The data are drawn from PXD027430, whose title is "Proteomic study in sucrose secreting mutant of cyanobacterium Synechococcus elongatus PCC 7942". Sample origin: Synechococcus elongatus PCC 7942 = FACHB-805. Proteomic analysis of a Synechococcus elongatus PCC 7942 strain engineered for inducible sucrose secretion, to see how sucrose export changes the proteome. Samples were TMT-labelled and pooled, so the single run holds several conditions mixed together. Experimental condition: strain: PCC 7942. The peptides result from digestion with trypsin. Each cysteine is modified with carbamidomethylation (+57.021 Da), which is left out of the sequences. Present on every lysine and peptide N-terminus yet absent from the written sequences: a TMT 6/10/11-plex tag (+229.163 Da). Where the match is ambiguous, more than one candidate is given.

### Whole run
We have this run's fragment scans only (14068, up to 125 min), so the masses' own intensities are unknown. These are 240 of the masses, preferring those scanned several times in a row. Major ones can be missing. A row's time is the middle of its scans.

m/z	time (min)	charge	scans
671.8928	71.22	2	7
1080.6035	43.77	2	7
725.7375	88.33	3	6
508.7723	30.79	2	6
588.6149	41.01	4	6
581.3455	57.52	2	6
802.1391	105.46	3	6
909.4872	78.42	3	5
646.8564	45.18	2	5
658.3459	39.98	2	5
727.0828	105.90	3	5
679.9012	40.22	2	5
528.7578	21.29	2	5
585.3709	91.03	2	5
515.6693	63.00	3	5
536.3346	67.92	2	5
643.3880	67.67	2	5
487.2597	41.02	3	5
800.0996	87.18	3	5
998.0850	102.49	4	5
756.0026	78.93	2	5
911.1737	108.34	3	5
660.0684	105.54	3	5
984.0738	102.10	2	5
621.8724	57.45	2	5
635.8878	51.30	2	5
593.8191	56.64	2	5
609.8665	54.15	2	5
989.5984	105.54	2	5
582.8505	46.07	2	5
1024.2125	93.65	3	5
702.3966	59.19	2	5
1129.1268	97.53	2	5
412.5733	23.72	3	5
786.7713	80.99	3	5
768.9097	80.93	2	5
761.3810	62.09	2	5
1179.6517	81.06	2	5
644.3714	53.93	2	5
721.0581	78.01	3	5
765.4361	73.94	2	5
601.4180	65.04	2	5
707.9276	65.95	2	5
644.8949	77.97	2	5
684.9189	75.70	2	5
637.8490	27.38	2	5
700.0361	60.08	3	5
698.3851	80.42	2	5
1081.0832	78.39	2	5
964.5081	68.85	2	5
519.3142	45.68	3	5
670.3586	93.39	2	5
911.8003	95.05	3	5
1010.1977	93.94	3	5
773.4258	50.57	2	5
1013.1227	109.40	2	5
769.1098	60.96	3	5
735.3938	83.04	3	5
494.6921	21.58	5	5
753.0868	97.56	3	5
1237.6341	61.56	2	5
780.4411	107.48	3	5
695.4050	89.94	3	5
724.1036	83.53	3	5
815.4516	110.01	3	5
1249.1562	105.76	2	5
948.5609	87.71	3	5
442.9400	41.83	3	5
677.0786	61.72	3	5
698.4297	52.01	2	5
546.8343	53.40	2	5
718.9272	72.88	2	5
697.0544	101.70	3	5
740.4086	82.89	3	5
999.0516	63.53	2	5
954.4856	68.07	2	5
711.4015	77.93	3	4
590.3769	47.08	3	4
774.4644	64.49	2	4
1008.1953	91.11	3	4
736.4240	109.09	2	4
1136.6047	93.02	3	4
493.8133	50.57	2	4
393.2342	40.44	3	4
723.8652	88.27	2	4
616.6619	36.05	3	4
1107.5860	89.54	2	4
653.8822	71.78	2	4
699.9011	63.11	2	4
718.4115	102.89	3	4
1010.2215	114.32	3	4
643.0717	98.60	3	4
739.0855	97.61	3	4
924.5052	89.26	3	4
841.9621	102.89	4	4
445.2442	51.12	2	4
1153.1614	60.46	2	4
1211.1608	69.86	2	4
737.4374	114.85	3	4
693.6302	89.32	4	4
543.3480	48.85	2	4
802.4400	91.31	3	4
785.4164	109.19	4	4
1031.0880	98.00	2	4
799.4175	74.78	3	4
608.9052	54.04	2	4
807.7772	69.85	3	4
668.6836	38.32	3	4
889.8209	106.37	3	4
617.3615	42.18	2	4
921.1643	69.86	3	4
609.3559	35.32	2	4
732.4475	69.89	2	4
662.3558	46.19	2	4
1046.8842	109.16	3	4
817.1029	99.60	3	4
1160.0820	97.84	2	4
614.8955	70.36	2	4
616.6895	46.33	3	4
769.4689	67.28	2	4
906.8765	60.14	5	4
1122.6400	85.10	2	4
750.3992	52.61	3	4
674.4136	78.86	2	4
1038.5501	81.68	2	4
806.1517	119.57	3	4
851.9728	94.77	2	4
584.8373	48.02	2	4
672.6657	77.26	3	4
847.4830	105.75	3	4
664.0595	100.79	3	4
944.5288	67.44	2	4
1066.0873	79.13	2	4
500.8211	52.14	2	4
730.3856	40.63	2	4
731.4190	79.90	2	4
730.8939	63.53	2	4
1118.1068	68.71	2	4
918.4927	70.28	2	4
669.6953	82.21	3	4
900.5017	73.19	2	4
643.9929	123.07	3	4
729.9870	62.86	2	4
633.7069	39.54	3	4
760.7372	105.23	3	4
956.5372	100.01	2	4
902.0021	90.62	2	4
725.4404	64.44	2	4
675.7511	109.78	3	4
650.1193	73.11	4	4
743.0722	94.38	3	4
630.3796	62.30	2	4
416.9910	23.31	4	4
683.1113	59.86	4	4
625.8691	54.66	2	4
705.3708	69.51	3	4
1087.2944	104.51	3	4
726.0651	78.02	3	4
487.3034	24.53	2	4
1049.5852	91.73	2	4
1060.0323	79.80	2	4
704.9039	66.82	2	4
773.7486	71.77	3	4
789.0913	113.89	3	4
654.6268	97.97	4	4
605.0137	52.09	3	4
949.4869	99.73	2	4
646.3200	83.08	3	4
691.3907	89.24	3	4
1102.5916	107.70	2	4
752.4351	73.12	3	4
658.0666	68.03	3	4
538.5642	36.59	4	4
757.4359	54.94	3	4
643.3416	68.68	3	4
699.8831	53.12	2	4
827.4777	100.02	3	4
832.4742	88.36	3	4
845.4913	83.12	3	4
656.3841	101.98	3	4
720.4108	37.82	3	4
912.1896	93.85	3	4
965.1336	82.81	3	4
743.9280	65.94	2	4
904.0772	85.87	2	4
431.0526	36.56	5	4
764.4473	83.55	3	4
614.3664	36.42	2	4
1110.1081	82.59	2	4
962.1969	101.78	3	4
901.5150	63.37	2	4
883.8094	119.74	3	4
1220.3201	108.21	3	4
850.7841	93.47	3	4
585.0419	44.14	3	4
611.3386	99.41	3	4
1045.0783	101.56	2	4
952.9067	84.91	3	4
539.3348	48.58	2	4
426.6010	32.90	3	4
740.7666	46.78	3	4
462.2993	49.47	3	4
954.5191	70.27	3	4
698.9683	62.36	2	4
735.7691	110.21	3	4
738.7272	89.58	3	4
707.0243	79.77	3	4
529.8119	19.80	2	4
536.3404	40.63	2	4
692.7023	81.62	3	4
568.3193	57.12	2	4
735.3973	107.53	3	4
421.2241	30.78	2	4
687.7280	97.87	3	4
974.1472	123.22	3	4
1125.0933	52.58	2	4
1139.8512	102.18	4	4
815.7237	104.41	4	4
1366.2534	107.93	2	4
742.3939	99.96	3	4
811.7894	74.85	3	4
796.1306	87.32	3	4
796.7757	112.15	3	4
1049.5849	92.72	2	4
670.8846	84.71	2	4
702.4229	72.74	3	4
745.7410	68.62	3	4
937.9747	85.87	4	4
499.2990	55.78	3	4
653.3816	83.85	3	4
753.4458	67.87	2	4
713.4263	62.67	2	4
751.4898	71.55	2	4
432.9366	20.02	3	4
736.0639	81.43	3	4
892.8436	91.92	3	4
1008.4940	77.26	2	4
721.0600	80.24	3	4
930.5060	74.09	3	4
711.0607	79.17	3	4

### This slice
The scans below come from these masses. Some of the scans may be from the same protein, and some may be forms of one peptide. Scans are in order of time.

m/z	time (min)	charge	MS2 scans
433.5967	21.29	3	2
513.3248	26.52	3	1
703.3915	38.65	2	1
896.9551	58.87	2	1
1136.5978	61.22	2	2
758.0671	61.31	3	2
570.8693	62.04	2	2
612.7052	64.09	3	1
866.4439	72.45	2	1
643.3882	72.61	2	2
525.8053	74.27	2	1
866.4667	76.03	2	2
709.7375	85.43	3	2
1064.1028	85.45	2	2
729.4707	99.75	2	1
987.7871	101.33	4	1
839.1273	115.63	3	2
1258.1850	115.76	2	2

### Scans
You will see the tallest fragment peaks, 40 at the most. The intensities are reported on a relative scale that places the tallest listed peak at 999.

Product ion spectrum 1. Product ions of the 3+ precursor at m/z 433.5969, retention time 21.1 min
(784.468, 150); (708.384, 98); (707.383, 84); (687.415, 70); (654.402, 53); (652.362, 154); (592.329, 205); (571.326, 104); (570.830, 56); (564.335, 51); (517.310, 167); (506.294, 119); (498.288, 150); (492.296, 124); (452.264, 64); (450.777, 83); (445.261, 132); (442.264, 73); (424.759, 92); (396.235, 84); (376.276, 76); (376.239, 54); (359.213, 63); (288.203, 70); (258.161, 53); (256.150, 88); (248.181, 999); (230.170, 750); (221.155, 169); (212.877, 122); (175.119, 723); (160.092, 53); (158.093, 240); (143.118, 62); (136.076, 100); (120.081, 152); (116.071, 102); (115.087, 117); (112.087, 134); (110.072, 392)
Explained peaks:
175.119 y(1)
288.203 y(2)
517.310 y(4)
687.415 y(6)
784.468 y(7)
359.213 b(1)
258.161 b(2)^2
442.264 b(6)^2
506.294 b(7)^2
158.093 y(1)-NH3
498.288 b(2)-NH3
652.362 b(4)-NH3
112.087 immonium R-NH3
230.170 tag ion
Match: ERPGLTQLR (0.99)

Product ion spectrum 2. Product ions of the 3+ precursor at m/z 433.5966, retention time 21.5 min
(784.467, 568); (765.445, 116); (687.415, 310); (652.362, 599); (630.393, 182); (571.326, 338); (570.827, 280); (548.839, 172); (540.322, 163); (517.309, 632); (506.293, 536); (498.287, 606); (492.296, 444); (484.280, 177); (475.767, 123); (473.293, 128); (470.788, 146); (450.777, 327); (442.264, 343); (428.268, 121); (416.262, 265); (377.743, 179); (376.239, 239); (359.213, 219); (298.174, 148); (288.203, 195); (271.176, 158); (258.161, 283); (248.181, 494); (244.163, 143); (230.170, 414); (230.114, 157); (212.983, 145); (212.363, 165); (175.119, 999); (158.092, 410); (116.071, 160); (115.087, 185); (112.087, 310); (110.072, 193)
The same precursor as scan 1 and at about the same time. The peaks in common include scan 1's b(2)^2, b(6)^2, b(7)^2, y(1), y(2), y(4), y(6) and y(7).
Explained peaks:
175.119 y(1)
288.203 y(2)
416.262 y(3)
517.309 y(4)
630.393 y(5)
687.415 y(6)
784.467 y(7)
470.788 y(8)^2
359.213 b(1)
258.161 b(2)^2
442.264 b(6)^2
506.293 b(7)^2
158.092 y(1)-NH3
271.176 y(2)-NH3
498.287 b(2)-NH3
298.174 b(3)-NH3^2
652.362 b(4)-NH3
765.445 b(5)-NH3
230.114 int(TQ)
112.087 immonium R-NH3
230.170 tag ion
Match: ERPGLTQLR (0.99)

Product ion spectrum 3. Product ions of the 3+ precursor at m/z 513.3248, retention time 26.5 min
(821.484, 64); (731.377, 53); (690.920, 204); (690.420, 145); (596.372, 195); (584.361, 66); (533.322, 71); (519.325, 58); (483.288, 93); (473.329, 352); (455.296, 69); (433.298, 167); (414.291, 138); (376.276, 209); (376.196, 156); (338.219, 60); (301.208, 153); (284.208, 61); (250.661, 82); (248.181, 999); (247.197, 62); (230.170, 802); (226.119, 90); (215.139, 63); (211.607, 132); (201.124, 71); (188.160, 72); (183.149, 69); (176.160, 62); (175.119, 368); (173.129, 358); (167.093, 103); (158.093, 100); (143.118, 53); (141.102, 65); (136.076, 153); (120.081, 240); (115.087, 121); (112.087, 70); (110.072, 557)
Explained peaks:
376.276 y(1)
473.329 y(2)
250.661 b(3)^2
533.322 b(8)^2
584.361 y(3)-NH3
483.288 b(3)-NH3
596.372 b(4)-NH3
821.484 b(6)-NH3
112.087 immonium R-NH3
230.170 tag ion
Match: GGRLPQVQPK (0.90)

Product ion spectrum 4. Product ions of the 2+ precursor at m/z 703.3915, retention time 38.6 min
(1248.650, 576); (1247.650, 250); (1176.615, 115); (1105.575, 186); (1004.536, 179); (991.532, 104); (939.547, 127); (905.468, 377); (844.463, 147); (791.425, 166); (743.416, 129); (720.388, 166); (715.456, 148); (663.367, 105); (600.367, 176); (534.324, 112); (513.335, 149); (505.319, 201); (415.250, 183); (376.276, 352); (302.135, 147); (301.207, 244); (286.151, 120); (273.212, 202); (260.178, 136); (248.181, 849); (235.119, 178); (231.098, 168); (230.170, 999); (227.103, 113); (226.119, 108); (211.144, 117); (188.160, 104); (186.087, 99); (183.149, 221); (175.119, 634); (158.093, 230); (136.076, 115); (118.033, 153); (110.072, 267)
Explained peaks:
175.119 y(1)
743.416 y(8)
844.463 y(9)
991.532 y(10)
1105.575 y(11)
301.207 b(1)
415.250 b(2)
663.367 b(4)
720.388 b(5)
791.425 b(6)
905.468 b(7)
1004.536 b(8)
158.093 y(1)-NH3
286.151 y(3)-NH3
273.212 a(1)
534.324 a(3)
230.170 tag ion
Match: ANFTGANVVGAR (0.99)

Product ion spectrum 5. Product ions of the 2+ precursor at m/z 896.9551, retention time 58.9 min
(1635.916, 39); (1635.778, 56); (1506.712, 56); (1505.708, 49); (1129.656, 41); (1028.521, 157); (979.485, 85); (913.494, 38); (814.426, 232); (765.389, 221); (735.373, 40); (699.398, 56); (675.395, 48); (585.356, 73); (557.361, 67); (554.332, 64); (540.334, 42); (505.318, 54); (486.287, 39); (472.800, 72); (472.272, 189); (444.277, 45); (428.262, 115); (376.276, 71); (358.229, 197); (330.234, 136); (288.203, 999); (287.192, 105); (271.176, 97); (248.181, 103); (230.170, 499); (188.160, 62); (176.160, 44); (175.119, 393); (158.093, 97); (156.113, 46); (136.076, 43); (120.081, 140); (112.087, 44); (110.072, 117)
Explained peaks:
175.119 y(1)
288.203 y(2)
765.389 y(7)
979.485 y(9)
1506.712 y(14)
287.192 b(1)
358.229 b(2)
472.272 b(3)
585.356 b(4)
699.398 b(5)
814.426 b(6)
913.494 b(7)
1028.521 b(8)
1505.708 b(13)
158.093 y(1)-NH3
271.176 y(2)-NH3
330.234 a(2)
444.277 a(3)
557.361 a(4)
112.087 immonium R-NH3
120.081 immonium F
230.170 tag ion
Match: GANLNDVDFSGADLR (0.99)

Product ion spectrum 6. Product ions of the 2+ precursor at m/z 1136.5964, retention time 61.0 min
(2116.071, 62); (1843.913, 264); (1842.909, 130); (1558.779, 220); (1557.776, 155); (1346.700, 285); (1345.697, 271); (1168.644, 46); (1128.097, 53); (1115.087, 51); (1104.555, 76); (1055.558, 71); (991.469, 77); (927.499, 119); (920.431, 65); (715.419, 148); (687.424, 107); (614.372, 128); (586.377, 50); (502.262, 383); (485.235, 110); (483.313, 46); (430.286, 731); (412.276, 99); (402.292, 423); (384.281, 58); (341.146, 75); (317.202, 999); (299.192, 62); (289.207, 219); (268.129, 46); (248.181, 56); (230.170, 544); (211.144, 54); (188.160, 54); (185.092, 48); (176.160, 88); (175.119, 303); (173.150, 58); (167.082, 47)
Explained peaks:
175.119 y(1)
502.262 y(4)
920.431 y(8)
991.469 y(9)
1104.555 y(10)
1345.697 y(13)
1557.776 y(15)
1842.909 y(18)
317.202 b(1)
430.286 b(2)
614.372 b(4)
715.419 b(5)
927.499 b(7)
1055.558 b(9)
1168.644 b(10)
485.235 y(4)-NH3
412.276 b(2)-H2O
289.207 a(1)
402.292 a(2)
586.377 a(4)
687.424 a(5)
167.082 int(PS-H2O)
185.092 int(PS)
211.144 int(LP)
341.146 int(PDGA)
230.170 tag ion
1346.700 y(13) isotope
1558.779 y(15) isotope
1843.913 y(18) isotope
Match: SLPSTPDGAILASTTEPTER (0.99)

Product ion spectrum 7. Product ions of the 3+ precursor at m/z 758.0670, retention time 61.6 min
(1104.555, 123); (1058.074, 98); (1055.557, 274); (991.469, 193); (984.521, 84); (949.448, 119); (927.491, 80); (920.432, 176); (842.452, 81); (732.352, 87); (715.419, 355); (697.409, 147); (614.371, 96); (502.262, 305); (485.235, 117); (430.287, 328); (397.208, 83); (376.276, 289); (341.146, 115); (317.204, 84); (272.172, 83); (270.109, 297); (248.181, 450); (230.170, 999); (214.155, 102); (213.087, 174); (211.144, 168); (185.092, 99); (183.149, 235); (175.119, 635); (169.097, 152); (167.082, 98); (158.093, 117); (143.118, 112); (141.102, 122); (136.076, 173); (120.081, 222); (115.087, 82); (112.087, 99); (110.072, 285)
Same neutral mass as scan 6, at another charge. Recurring here: that scan's b(5), b(7), b(9), y(1), y(4), y(8), y(9) and y(10).
Explained peaks:
175.119 y(1)
502.262 y(4)
732.352 y(6)
920.432 y(8)
991.469 y(9)
1104.555 y(10)
317.204 b(1)
430.287 b(2)
614.371 b(4)
715.419 b(5)
927.491 b(7)
984.521 b(8)
1055.557 b(9)
158.093 y(1)-NH3
485.235 y(4)-NH3
697.409 b(5)-H2O
167.082 int(PS-H2O)
183.149 int(LP-CO)
185.092 int(PS)
211.144 int(LP)
213.087 int(PD)
270.109 int(PDG)
341.146 int(PDGA)
112.087 immonium R-NH3
230.170 tag ion
Match: SLPSTPDGAILASTTEPTER (0.99)

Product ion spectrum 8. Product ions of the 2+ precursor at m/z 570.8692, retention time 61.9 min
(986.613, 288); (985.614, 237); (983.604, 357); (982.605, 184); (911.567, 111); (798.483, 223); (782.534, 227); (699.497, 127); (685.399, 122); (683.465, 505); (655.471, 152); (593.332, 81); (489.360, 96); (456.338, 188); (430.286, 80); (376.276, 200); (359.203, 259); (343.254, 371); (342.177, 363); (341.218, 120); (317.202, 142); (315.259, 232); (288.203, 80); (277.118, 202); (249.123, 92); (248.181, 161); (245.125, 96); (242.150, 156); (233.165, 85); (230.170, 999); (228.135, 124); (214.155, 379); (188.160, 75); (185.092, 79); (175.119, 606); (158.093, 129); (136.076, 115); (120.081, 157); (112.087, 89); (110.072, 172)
Explained peaks:
175.119 y(1)
359.203 y(3)
685.399 y(6)
798.483 y(7)
343.254 b(1)
456.338 b(2)
683.465 b(4)
782.534 b(5)
158.093 y(1)-NH3
245.125 y(2)-NH3
342.177 y(3)-NH3
315.259 a(1)
655.471 a(4)
341.218 int(LNL)
112.087 immonium R-NH3
230.170 tag ion
Match: LLNLVPSR (0.99)

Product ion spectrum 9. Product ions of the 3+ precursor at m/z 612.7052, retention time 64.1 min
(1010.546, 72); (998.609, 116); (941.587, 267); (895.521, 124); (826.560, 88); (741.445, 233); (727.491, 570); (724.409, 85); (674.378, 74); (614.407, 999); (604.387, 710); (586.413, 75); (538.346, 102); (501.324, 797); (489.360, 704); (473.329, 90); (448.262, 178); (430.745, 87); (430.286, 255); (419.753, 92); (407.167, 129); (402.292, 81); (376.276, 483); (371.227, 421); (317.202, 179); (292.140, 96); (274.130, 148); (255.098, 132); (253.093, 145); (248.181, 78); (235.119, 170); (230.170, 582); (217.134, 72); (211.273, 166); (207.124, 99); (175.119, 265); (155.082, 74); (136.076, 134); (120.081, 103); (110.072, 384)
Explained peaks:
376.276 y(1)
489.360 y(2)
604.387 y(3)
741.445 y(4)
371.227 y(4)^2
419.753 y(5)^2
895.521 y(6)
448.262 y(6)^2
1010.546 y(7)
317.202 b(1)
430.286 b(2)
501.324 b(3)
614.407 b(4)
727.491 b(5)
826.560 b(6)
941.587 b(7)
998.609 b(8)
674.378 b(11)^2
402.292 a(2)
473.329 a(3)
586.413 a(4)
155.082 int(GP)
207.124 int(PH-CO)
235.119 int(PH)
253.093 int(HD)
292.140 int(GPH)
407.167 int(DGPH)
110.072 immonium H
230.170 tag ion
Match: SLALLVDGPHDLK (0.99)

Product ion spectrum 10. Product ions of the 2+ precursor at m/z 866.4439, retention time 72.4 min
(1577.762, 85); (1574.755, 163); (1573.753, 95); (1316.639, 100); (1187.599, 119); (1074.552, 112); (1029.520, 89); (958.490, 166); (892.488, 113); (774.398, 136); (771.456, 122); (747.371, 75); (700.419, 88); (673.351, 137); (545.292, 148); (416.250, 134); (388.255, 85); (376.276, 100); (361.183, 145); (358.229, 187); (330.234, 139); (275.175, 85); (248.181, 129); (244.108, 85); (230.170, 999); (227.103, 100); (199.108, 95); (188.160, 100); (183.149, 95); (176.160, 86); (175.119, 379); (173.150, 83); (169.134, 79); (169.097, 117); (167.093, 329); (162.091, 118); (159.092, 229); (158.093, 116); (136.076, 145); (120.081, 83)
Explained peaks:
175.119 y(1)
958.490 y(8)
1187.599 y(10)
1316.639 y(11)
416.250 b(1)
545.292 b(2)
673.351 b(3)
774.398 b(4)
1029.520 b(7)
158.093 y(1)-NH3
388.255 a(1)
159.092 immonium W
230.170 tag ion
Match: WEQTPTGWVGWR (0.99)

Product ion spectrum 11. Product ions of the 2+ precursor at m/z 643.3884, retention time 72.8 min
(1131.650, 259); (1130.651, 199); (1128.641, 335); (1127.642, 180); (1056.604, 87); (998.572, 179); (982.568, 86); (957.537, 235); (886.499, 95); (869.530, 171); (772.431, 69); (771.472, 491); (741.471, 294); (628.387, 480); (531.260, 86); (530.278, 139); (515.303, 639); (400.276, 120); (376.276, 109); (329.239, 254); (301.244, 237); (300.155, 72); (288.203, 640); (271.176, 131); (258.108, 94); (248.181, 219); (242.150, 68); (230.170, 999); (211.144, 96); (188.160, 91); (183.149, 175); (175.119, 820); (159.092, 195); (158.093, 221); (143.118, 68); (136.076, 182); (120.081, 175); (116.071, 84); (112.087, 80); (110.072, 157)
Explained peaks:
175.119 y(1)
288.203 y(2)
771.472 y(6)
886.499 y(7)
957.537 y(8)
329.239 b(1)
400.276 b(2)
515.303 b(3)
628.387 b(4)
741.471 b(5)
869.530 b(6)
998.572 b(7)
158.093 y(1)-NH3
271.176 y(2)-NH3
301.244 a(1)
242.150 int(LQ)
258.108 int(QE)
300.155 int(ADL)
112.087 immonium R-NH3
230.170 tag ion
Match: VADLLQEIR (0.99)

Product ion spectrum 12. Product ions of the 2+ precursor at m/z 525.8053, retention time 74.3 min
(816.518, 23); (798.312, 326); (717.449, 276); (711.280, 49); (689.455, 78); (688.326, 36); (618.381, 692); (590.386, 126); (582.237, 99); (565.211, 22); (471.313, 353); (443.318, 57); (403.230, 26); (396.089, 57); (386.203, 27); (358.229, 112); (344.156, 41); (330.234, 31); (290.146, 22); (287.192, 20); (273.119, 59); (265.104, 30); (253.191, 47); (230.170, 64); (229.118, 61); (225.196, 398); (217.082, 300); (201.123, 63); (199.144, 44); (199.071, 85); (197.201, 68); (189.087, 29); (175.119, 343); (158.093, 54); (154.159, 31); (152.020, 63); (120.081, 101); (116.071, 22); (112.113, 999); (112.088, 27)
Explained peaks:
287.192 b(1)
358.229 b(2)
471.313 b(3)
618.381 b(4)
717.449 b(5)
816.518 b(6)
217.082 y(2)-H2O
330.234 a(2)
443.318 a(3)
590.386 a(4)
689.455 a(5)
120.081 immonium F
230.170 tag ion
Match: GALFVVES (0.98)

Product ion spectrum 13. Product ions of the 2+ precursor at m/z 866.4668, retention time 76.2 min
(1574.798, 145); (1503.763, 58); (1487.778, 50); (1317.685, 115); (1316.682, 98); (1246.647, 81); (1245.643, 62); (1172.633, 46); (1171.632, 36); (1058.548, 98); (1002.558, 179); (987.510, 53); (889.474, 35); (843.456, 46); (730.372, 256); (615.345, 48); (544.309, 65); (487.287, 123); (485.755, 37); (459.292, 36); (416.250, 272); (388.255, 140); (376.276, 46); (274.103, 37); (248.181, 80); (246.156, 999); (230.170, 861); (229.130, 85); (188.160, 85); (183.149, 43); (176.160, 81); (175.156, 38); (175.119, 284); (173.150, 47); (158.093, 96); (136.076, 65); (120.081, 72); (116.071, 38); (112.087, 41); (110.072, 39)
Explained peaks:
175.119 y(1)
246.156 y(2)
889.474 y(9)
1002.558 y(10)
1245.643 y(13)
1316.682 y(14)
416.250 b(1)
487.287 b(2)
544.309 b(3)
615.345 b(4)
730.372 b(5)
843.456 b(6)
987.510 b(8)
1058.548 b(9)
1171.632 b(10)
158.093 y(1)-NH3
229.130 y(2)-NH3
388.255 a(1)
459.292 a(2)
274.103 int(SDA)
112.087 immonium R-NH3
230.170 tag ion
1172.633 b(10) isotope
1246.647 y(13) isotope
1317.685 y(14) isotope
Match: WAGADLSGALLSDAR (0.99)

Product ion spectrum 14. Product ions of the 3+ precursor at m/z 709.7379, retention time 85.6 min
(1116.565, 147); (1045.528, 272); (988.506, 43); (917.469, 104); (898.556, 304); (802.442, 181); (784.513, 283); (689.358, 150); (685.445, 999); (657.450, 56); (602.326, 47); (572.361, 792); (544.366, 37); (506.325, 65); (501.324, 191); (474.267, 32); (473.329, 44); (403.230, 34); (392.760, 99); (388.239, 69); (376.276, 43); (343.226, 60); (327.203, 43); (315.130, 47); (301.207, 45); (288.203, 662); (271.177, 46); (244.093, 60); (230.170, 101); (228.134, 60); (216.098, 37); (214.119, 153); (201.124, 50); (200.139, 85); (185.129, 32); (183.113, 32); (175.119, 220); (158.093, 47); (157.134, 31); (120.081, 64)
Explained peaks:
175.119 y(1)
288.203 y(2)
403.230 y(3)
474.267 y(4)
602.326 y(5)
689.358 y(6)
802.442 y(7)
917.469 y(8)
988.506 y(9)
1045.528 y(10)
1116.565 y(11)
301.207 b(1)
388.239 b(2)
501.324 b(3)
572.361 b(4)
685.445 b(5)
784.513 b(6)
898.556 b(7)
158.093 y(1)-NH3
271.177 y(2)-NH3
473.329 a(3)
544.366 a(4)
657.450 a(5)
157.134 int(LA-CO)
183.113 int(SL-H2O)
185.129 int(LA)
200.139 int(NL-CO)
201.124 int(SL)
214.119 int(VN)
216.098 int(SQ)
228.134 int(NL)
244.093 int(GAD)
315.130 int(QAD)
327.203 int(LVN)
230.170 tag ion
Match: ASLALVNLAGADLSQADLR (0.99)

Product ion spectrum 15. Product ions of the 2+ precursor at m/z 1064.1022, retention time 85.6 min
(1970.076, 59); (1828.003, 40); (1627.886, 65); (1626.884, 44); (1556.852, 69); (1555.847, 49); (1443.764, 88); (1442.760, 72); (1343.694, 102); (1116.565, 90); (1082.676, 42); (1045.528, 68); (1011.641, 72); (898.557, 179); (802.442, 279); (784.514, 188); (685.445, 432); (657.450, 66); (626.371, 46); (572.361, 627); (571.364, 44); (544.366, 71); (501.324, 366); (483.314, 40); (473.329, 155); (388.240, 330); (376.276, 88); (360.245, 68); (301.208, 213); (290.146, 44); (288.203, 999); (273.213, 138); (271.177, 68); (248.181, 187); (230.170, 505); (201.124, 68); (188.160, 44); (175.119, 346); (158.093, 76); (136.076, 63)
Same neutral mass as scan 14, at another charge and at about the same time. Recurring here: scan 14's b(5), b(6), b(7), y(1), y(2), y(7), y(10) and y(11).
Explained peaks:
175.119 y(1)
288.203 y(2)
802.442 y(7)
1045.528 y(10)
1116.565 y(11)
1343.694 y(13)
1442.760 y(14)
1555.847 y(15)
1626.884 y(16)
301.208 b(1)
388.240 b(2)
501.324 b(3)
572.361 b(4)
685.445 b(5)
784.514 b(6)
898.557 b(7)
1011.641 b(8)
1082.676 b(9)
158.093 y(1)-NH3
271.177 y(2)-NH3
483.314 b(3)-H2O
273.213 a(1)
360.245 a(2)
473.329 a(3)
544.366 a(4)
657.450 a(5)
201.124 int(SL)
230.170 tag ion
1443.764 y(14) isotope
1556.852 y(15) isotope
1627.886 y(16) isotope
Match: ASLALVNLAGADLSQADLR (0.99)

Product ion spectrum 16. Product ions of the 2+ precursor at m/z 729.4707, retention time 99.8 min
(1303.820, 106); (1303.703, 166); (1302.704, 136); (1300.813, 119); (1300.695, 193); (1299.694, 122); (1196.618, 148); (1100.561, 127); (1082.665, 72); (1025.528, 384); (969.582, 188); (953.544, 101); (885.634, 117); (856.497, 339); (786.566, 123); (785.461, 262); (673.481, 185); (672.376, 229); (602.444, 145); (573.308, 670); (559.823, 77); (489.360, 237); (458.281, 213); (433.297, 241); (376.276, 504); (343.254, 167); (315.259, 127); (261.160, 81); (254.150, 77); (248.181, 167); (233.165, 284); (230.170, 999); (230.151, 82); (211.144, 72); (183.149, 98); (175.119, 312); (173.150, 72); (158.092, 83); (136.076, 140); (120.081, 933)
Explained peaks:
376.276 y(1)
489.360 y(2)
602.444 y(3)
673.481 y(4)
786.566 y(5)
885.634 y(6)
343.254 b(1)
458.281 b(2)
573.308 b(3)
672.376 b(4)
785.461 b(5)
856.497 b(6)
969.582 b(7)
1082.665 b(8)
315.259 a(1)
230.170 tag ion
Match: LDDVLALLK (0.99)

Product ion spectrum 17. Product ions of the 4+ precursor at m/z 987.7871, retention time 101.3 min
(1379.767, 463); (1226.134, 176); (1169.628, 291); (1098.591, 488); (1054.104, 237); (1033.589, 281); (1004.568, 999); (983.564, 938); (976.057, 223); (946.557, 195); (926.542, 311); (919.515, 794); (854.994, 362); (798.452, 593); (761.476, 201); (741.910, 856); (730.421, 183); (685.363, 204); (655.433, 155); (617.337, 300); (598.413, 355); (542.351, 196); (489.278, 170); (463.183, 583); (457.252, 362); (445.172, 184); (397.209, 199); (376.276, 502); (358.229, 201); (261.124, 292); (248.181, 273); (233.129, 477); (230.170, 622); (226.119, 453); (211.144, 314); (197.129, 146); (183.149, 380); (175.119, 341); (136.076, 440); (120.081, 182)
Explained peaks:
175.119 y(1)
489.278 y(5)
617.337 y(6)
730.421 y(7)
926.542 y(9)
983.564 y(10)
1098.591 y(11)
1169.628 y(12)
1379.767 y(14)
358.229 b(1)
542.351 b(3)
655.433 b(4)
741.910 b(12)^2
798.452 b(13)^2
854.994 b(14)^2
919.515 b(15)^2
976.057 b(16)^2
1004.568 b(17)^2
1054.104 b(18)^2
183.149 int(PL-CO)
197.129 int(VP)
211.144 int(PL)
233.129 int(PY-CO)
261.124 int(PY)
397.209 int(DPLA)
463.183 int(PYSD)
136.076 immonium Y
230.170 tag ion
Match: QALLALDREGADLIELGVPYSDPLADGPVIQAAATR (0.99)

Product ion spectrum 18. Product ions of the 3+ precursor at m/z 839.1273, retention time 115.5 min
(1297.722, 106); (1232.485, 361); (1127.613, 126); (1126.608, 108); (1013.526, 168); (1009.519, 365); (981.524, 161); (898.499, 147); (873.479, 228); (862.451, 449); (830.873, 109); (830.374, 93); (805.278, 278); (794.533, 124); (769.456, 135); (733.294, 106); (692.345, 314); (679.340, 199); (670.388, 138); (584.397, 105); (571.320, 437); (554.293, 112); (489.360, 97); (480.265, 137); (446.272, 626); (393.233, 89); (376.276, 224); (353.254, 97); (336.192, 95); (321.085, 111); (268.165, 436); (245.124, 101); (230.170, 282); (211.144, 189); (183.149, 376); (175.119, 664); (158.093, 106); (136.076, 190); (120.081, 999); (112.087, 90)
Explained peaks:
175.119 y(1)
571.320 y(5)
670.388 y(6)
769.456 y(7)
898.499 y(8)
1013.526 y(9)
1126.608 y(10)
393.233 b(1)
480.265 b(2)
692.345 b(4)
862.451 b(6)
1009.519 b(7)
158.093 y(1)-NH3
554.293 y(5)-NH3
981.524 a(7)
183.149 int(PI-CO)
211.144 int(PI)
268.165 int(PIG)
112.087 immonium R-NH3
120.081 immonium F
136.076 immonium Y
230.170 tag ion
1127.613 y(10) isotope
Match: YSPDIGFPIGILDEVVPGLER (0.99)

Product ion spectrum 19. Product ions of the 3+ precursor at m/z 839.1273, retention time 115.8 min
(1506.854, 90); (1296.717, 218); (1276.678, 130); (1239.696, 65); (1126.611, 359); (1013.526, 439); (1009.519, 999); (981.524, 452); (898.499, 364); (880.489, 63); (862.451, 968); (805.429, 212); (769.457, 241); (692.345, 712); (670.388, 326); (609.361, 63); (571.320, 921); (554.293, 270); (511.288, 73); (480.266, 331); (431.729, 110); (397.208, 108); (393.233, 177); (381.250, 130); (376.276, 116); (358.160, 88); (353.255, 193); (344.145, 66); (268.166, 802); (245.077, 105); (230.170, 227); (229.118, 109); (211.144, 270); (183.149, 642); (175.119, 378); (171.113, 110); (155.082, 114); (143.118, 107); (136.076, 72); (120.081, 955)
The same precursor as scan 18 and at about the same time. Shared peaks include scan 18's b(7), y(1), y(5), y(6), y(7), y(8), y(9) and y(10).
Explained peaks:
175.119 y(1)
571.320 y(5)
670.388 y(6)
769.457 y(7)
898.499 y(8)
1013.526 y(9)
1126.611 y(10)
1239.696 y(11)
1296.717 y(12)
1506.854 y(14)
393.233 b(1)
480.266 b(2)
692.345 b(4)
805.429 b(5)
862.451 b(6)
1009.519 b(7)
1276.678 b(10)
554.293 y(5)-NH3
880.489 y(8)-H2O
981.524 a(7)
143.118 int(IG-CO)
155.082 int(PG)
171.113 int(IG)
183.149 int(PI-CO)
211.144 int(PI)
229.118 int(DI)
245.077 int(DE)
268.166 int(PIG)
344.145 int(DEV)
358.160 int(LDE)
381.250 int(PIGI)
397.208 int(PGLE)
609.361 int(PIGILD)
120.081 immonium F
136.076 immonium Y
230.170 tag ion
Match: YSPDIGFPIGILDEVVPGLER (0.99)

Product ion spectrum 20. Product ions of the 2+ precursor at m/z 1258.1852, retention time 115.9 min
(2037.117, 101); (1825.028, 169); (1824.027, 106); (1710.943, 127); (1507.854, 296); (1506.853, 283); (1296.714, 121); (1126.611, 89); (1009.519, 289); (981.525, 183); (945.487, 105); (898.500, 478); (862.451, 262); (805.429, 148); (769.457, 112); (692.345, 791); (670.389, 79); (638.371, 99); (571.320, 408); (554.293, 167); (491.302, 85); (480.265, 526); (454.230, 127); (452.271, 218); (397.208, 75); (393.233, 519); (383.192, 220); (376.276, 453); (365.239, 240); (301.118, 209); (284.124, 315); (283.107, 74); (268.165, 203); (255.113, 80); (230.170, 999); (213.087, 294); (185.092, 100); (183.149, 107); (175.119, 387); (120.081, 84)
The same neutral mass as scan 18, at another charge and at about the same time. The peaks in common include scan 18's b(6), b(7), y(1), y(5), y(6), y(7), y(8) and y(10).
Explained peaks:
175.119 y(1)
571.320 y(5)
670.389 y(6)
769.457 y(7)
898.500 y(8)
1126.611 y(10)
1296.714 y(12)
1506.853 y(14)
1710.943 y(16)
1824.027 y(17)
393.233 b(1)
480.265 b(2)
692.345 b(4)
805.429 b(5)
862.451 b(6)
1009.519 b(7)
554.293 y(5)-NH3
365.239 a(1)
452.271 a(2)
981.525 a(7)
185.092 int(SP)
213.087 int(PD)
268.165 int(PIG)
383.192 int(PDIG)
397.208 int(PGLE)
120.081 immonium F
230.170 tag ion
1507.854 y(14) isotope
1825.028 y(17) isotope
Match: YSPDIGFPIGILDEVVPGLER (0.99)

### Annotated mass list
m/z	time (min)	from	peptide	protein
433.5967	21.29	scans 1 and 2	ERPGLTQLR	Pentapeptide repeat (Q31R72)
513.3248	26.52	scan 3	GGRLPQVQPK	Pentapeptide repeat (Q31R72)
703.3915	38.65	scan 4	ANFTGANVVGAR	Pentapeptide repeat (Q31R72)
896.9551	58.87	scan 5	GANLNDVDFSGADLR	Pentapeptide repeat (Q31R72)
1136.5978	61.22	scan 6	SLPSTPDGAILASTTEPTER	Pentapeptide repeat (Q31R72)
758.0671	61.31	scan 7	SLPSTPDGAILASTTEPTER	Pentapeptide repeat (Q31R72)
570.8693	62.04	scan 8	LLNLVPSR	ATPase (Q31RV6)
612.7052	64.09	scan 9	SLALLVDGPHDLK	Pentapeptide repeat (Q31R72)
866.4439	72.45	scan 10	WEQTPTGWVGWR	Pentapeptide repeat (Q31R72)
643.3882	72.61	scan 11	VADLLQEIR	trpA
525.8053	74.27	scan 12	GALFVVES	Pentapeptide repeat (Q31R72)
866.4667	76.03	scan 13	WAGADLSGALLSDAR	Pentapeptide repeat (Q31R72)
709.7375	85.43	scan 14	ASLALVNLAGADLSQADLR	Pentapeptide repeat (Q31R72)
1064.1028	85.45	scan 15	ASLALVNLAGADLSQADLR	Pentapeptide repeat (Q31R72)
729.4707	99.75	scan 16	LDDVLALLK	trpA
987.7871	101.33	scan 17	QALLALDREGADLIELGVPYSDPLADGPVIQAAATR	trpA
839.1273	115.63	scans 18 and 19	YSPDIGFPIGILDEVVPGLER	ATPase (Q31RV6)
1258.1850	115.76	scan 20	YSPDIGFPIGILDEVVPGLER	ATPase (Q31RV6)

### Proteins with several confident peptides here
- Scans 1, 2, 3, 4, 5, 6, 7, 9, 10, 12, 13, 14 and 15: 10 peptides of Pentapeptide repeat (Synpcc7942_0415, Q31R72). These scans cover residues 47-90, 143-162, 222-236, 240-254, 263-281, 288-299 and 318-325 of its 325 residues.
- Scans 8, 18, 19 and 20: 2 peptides of ATPase (Synpcc7942_0181, Q31RV6). These scans cover residues 112-132 and 197-204 of its 457 residues.
- Scans 11, 16 and 17: 3 peptides of Tryptophan synthase alpha chain (trpA, Q31R76). These scans cover residues 35-70, 78-86 and 192-200 of its 266 residues.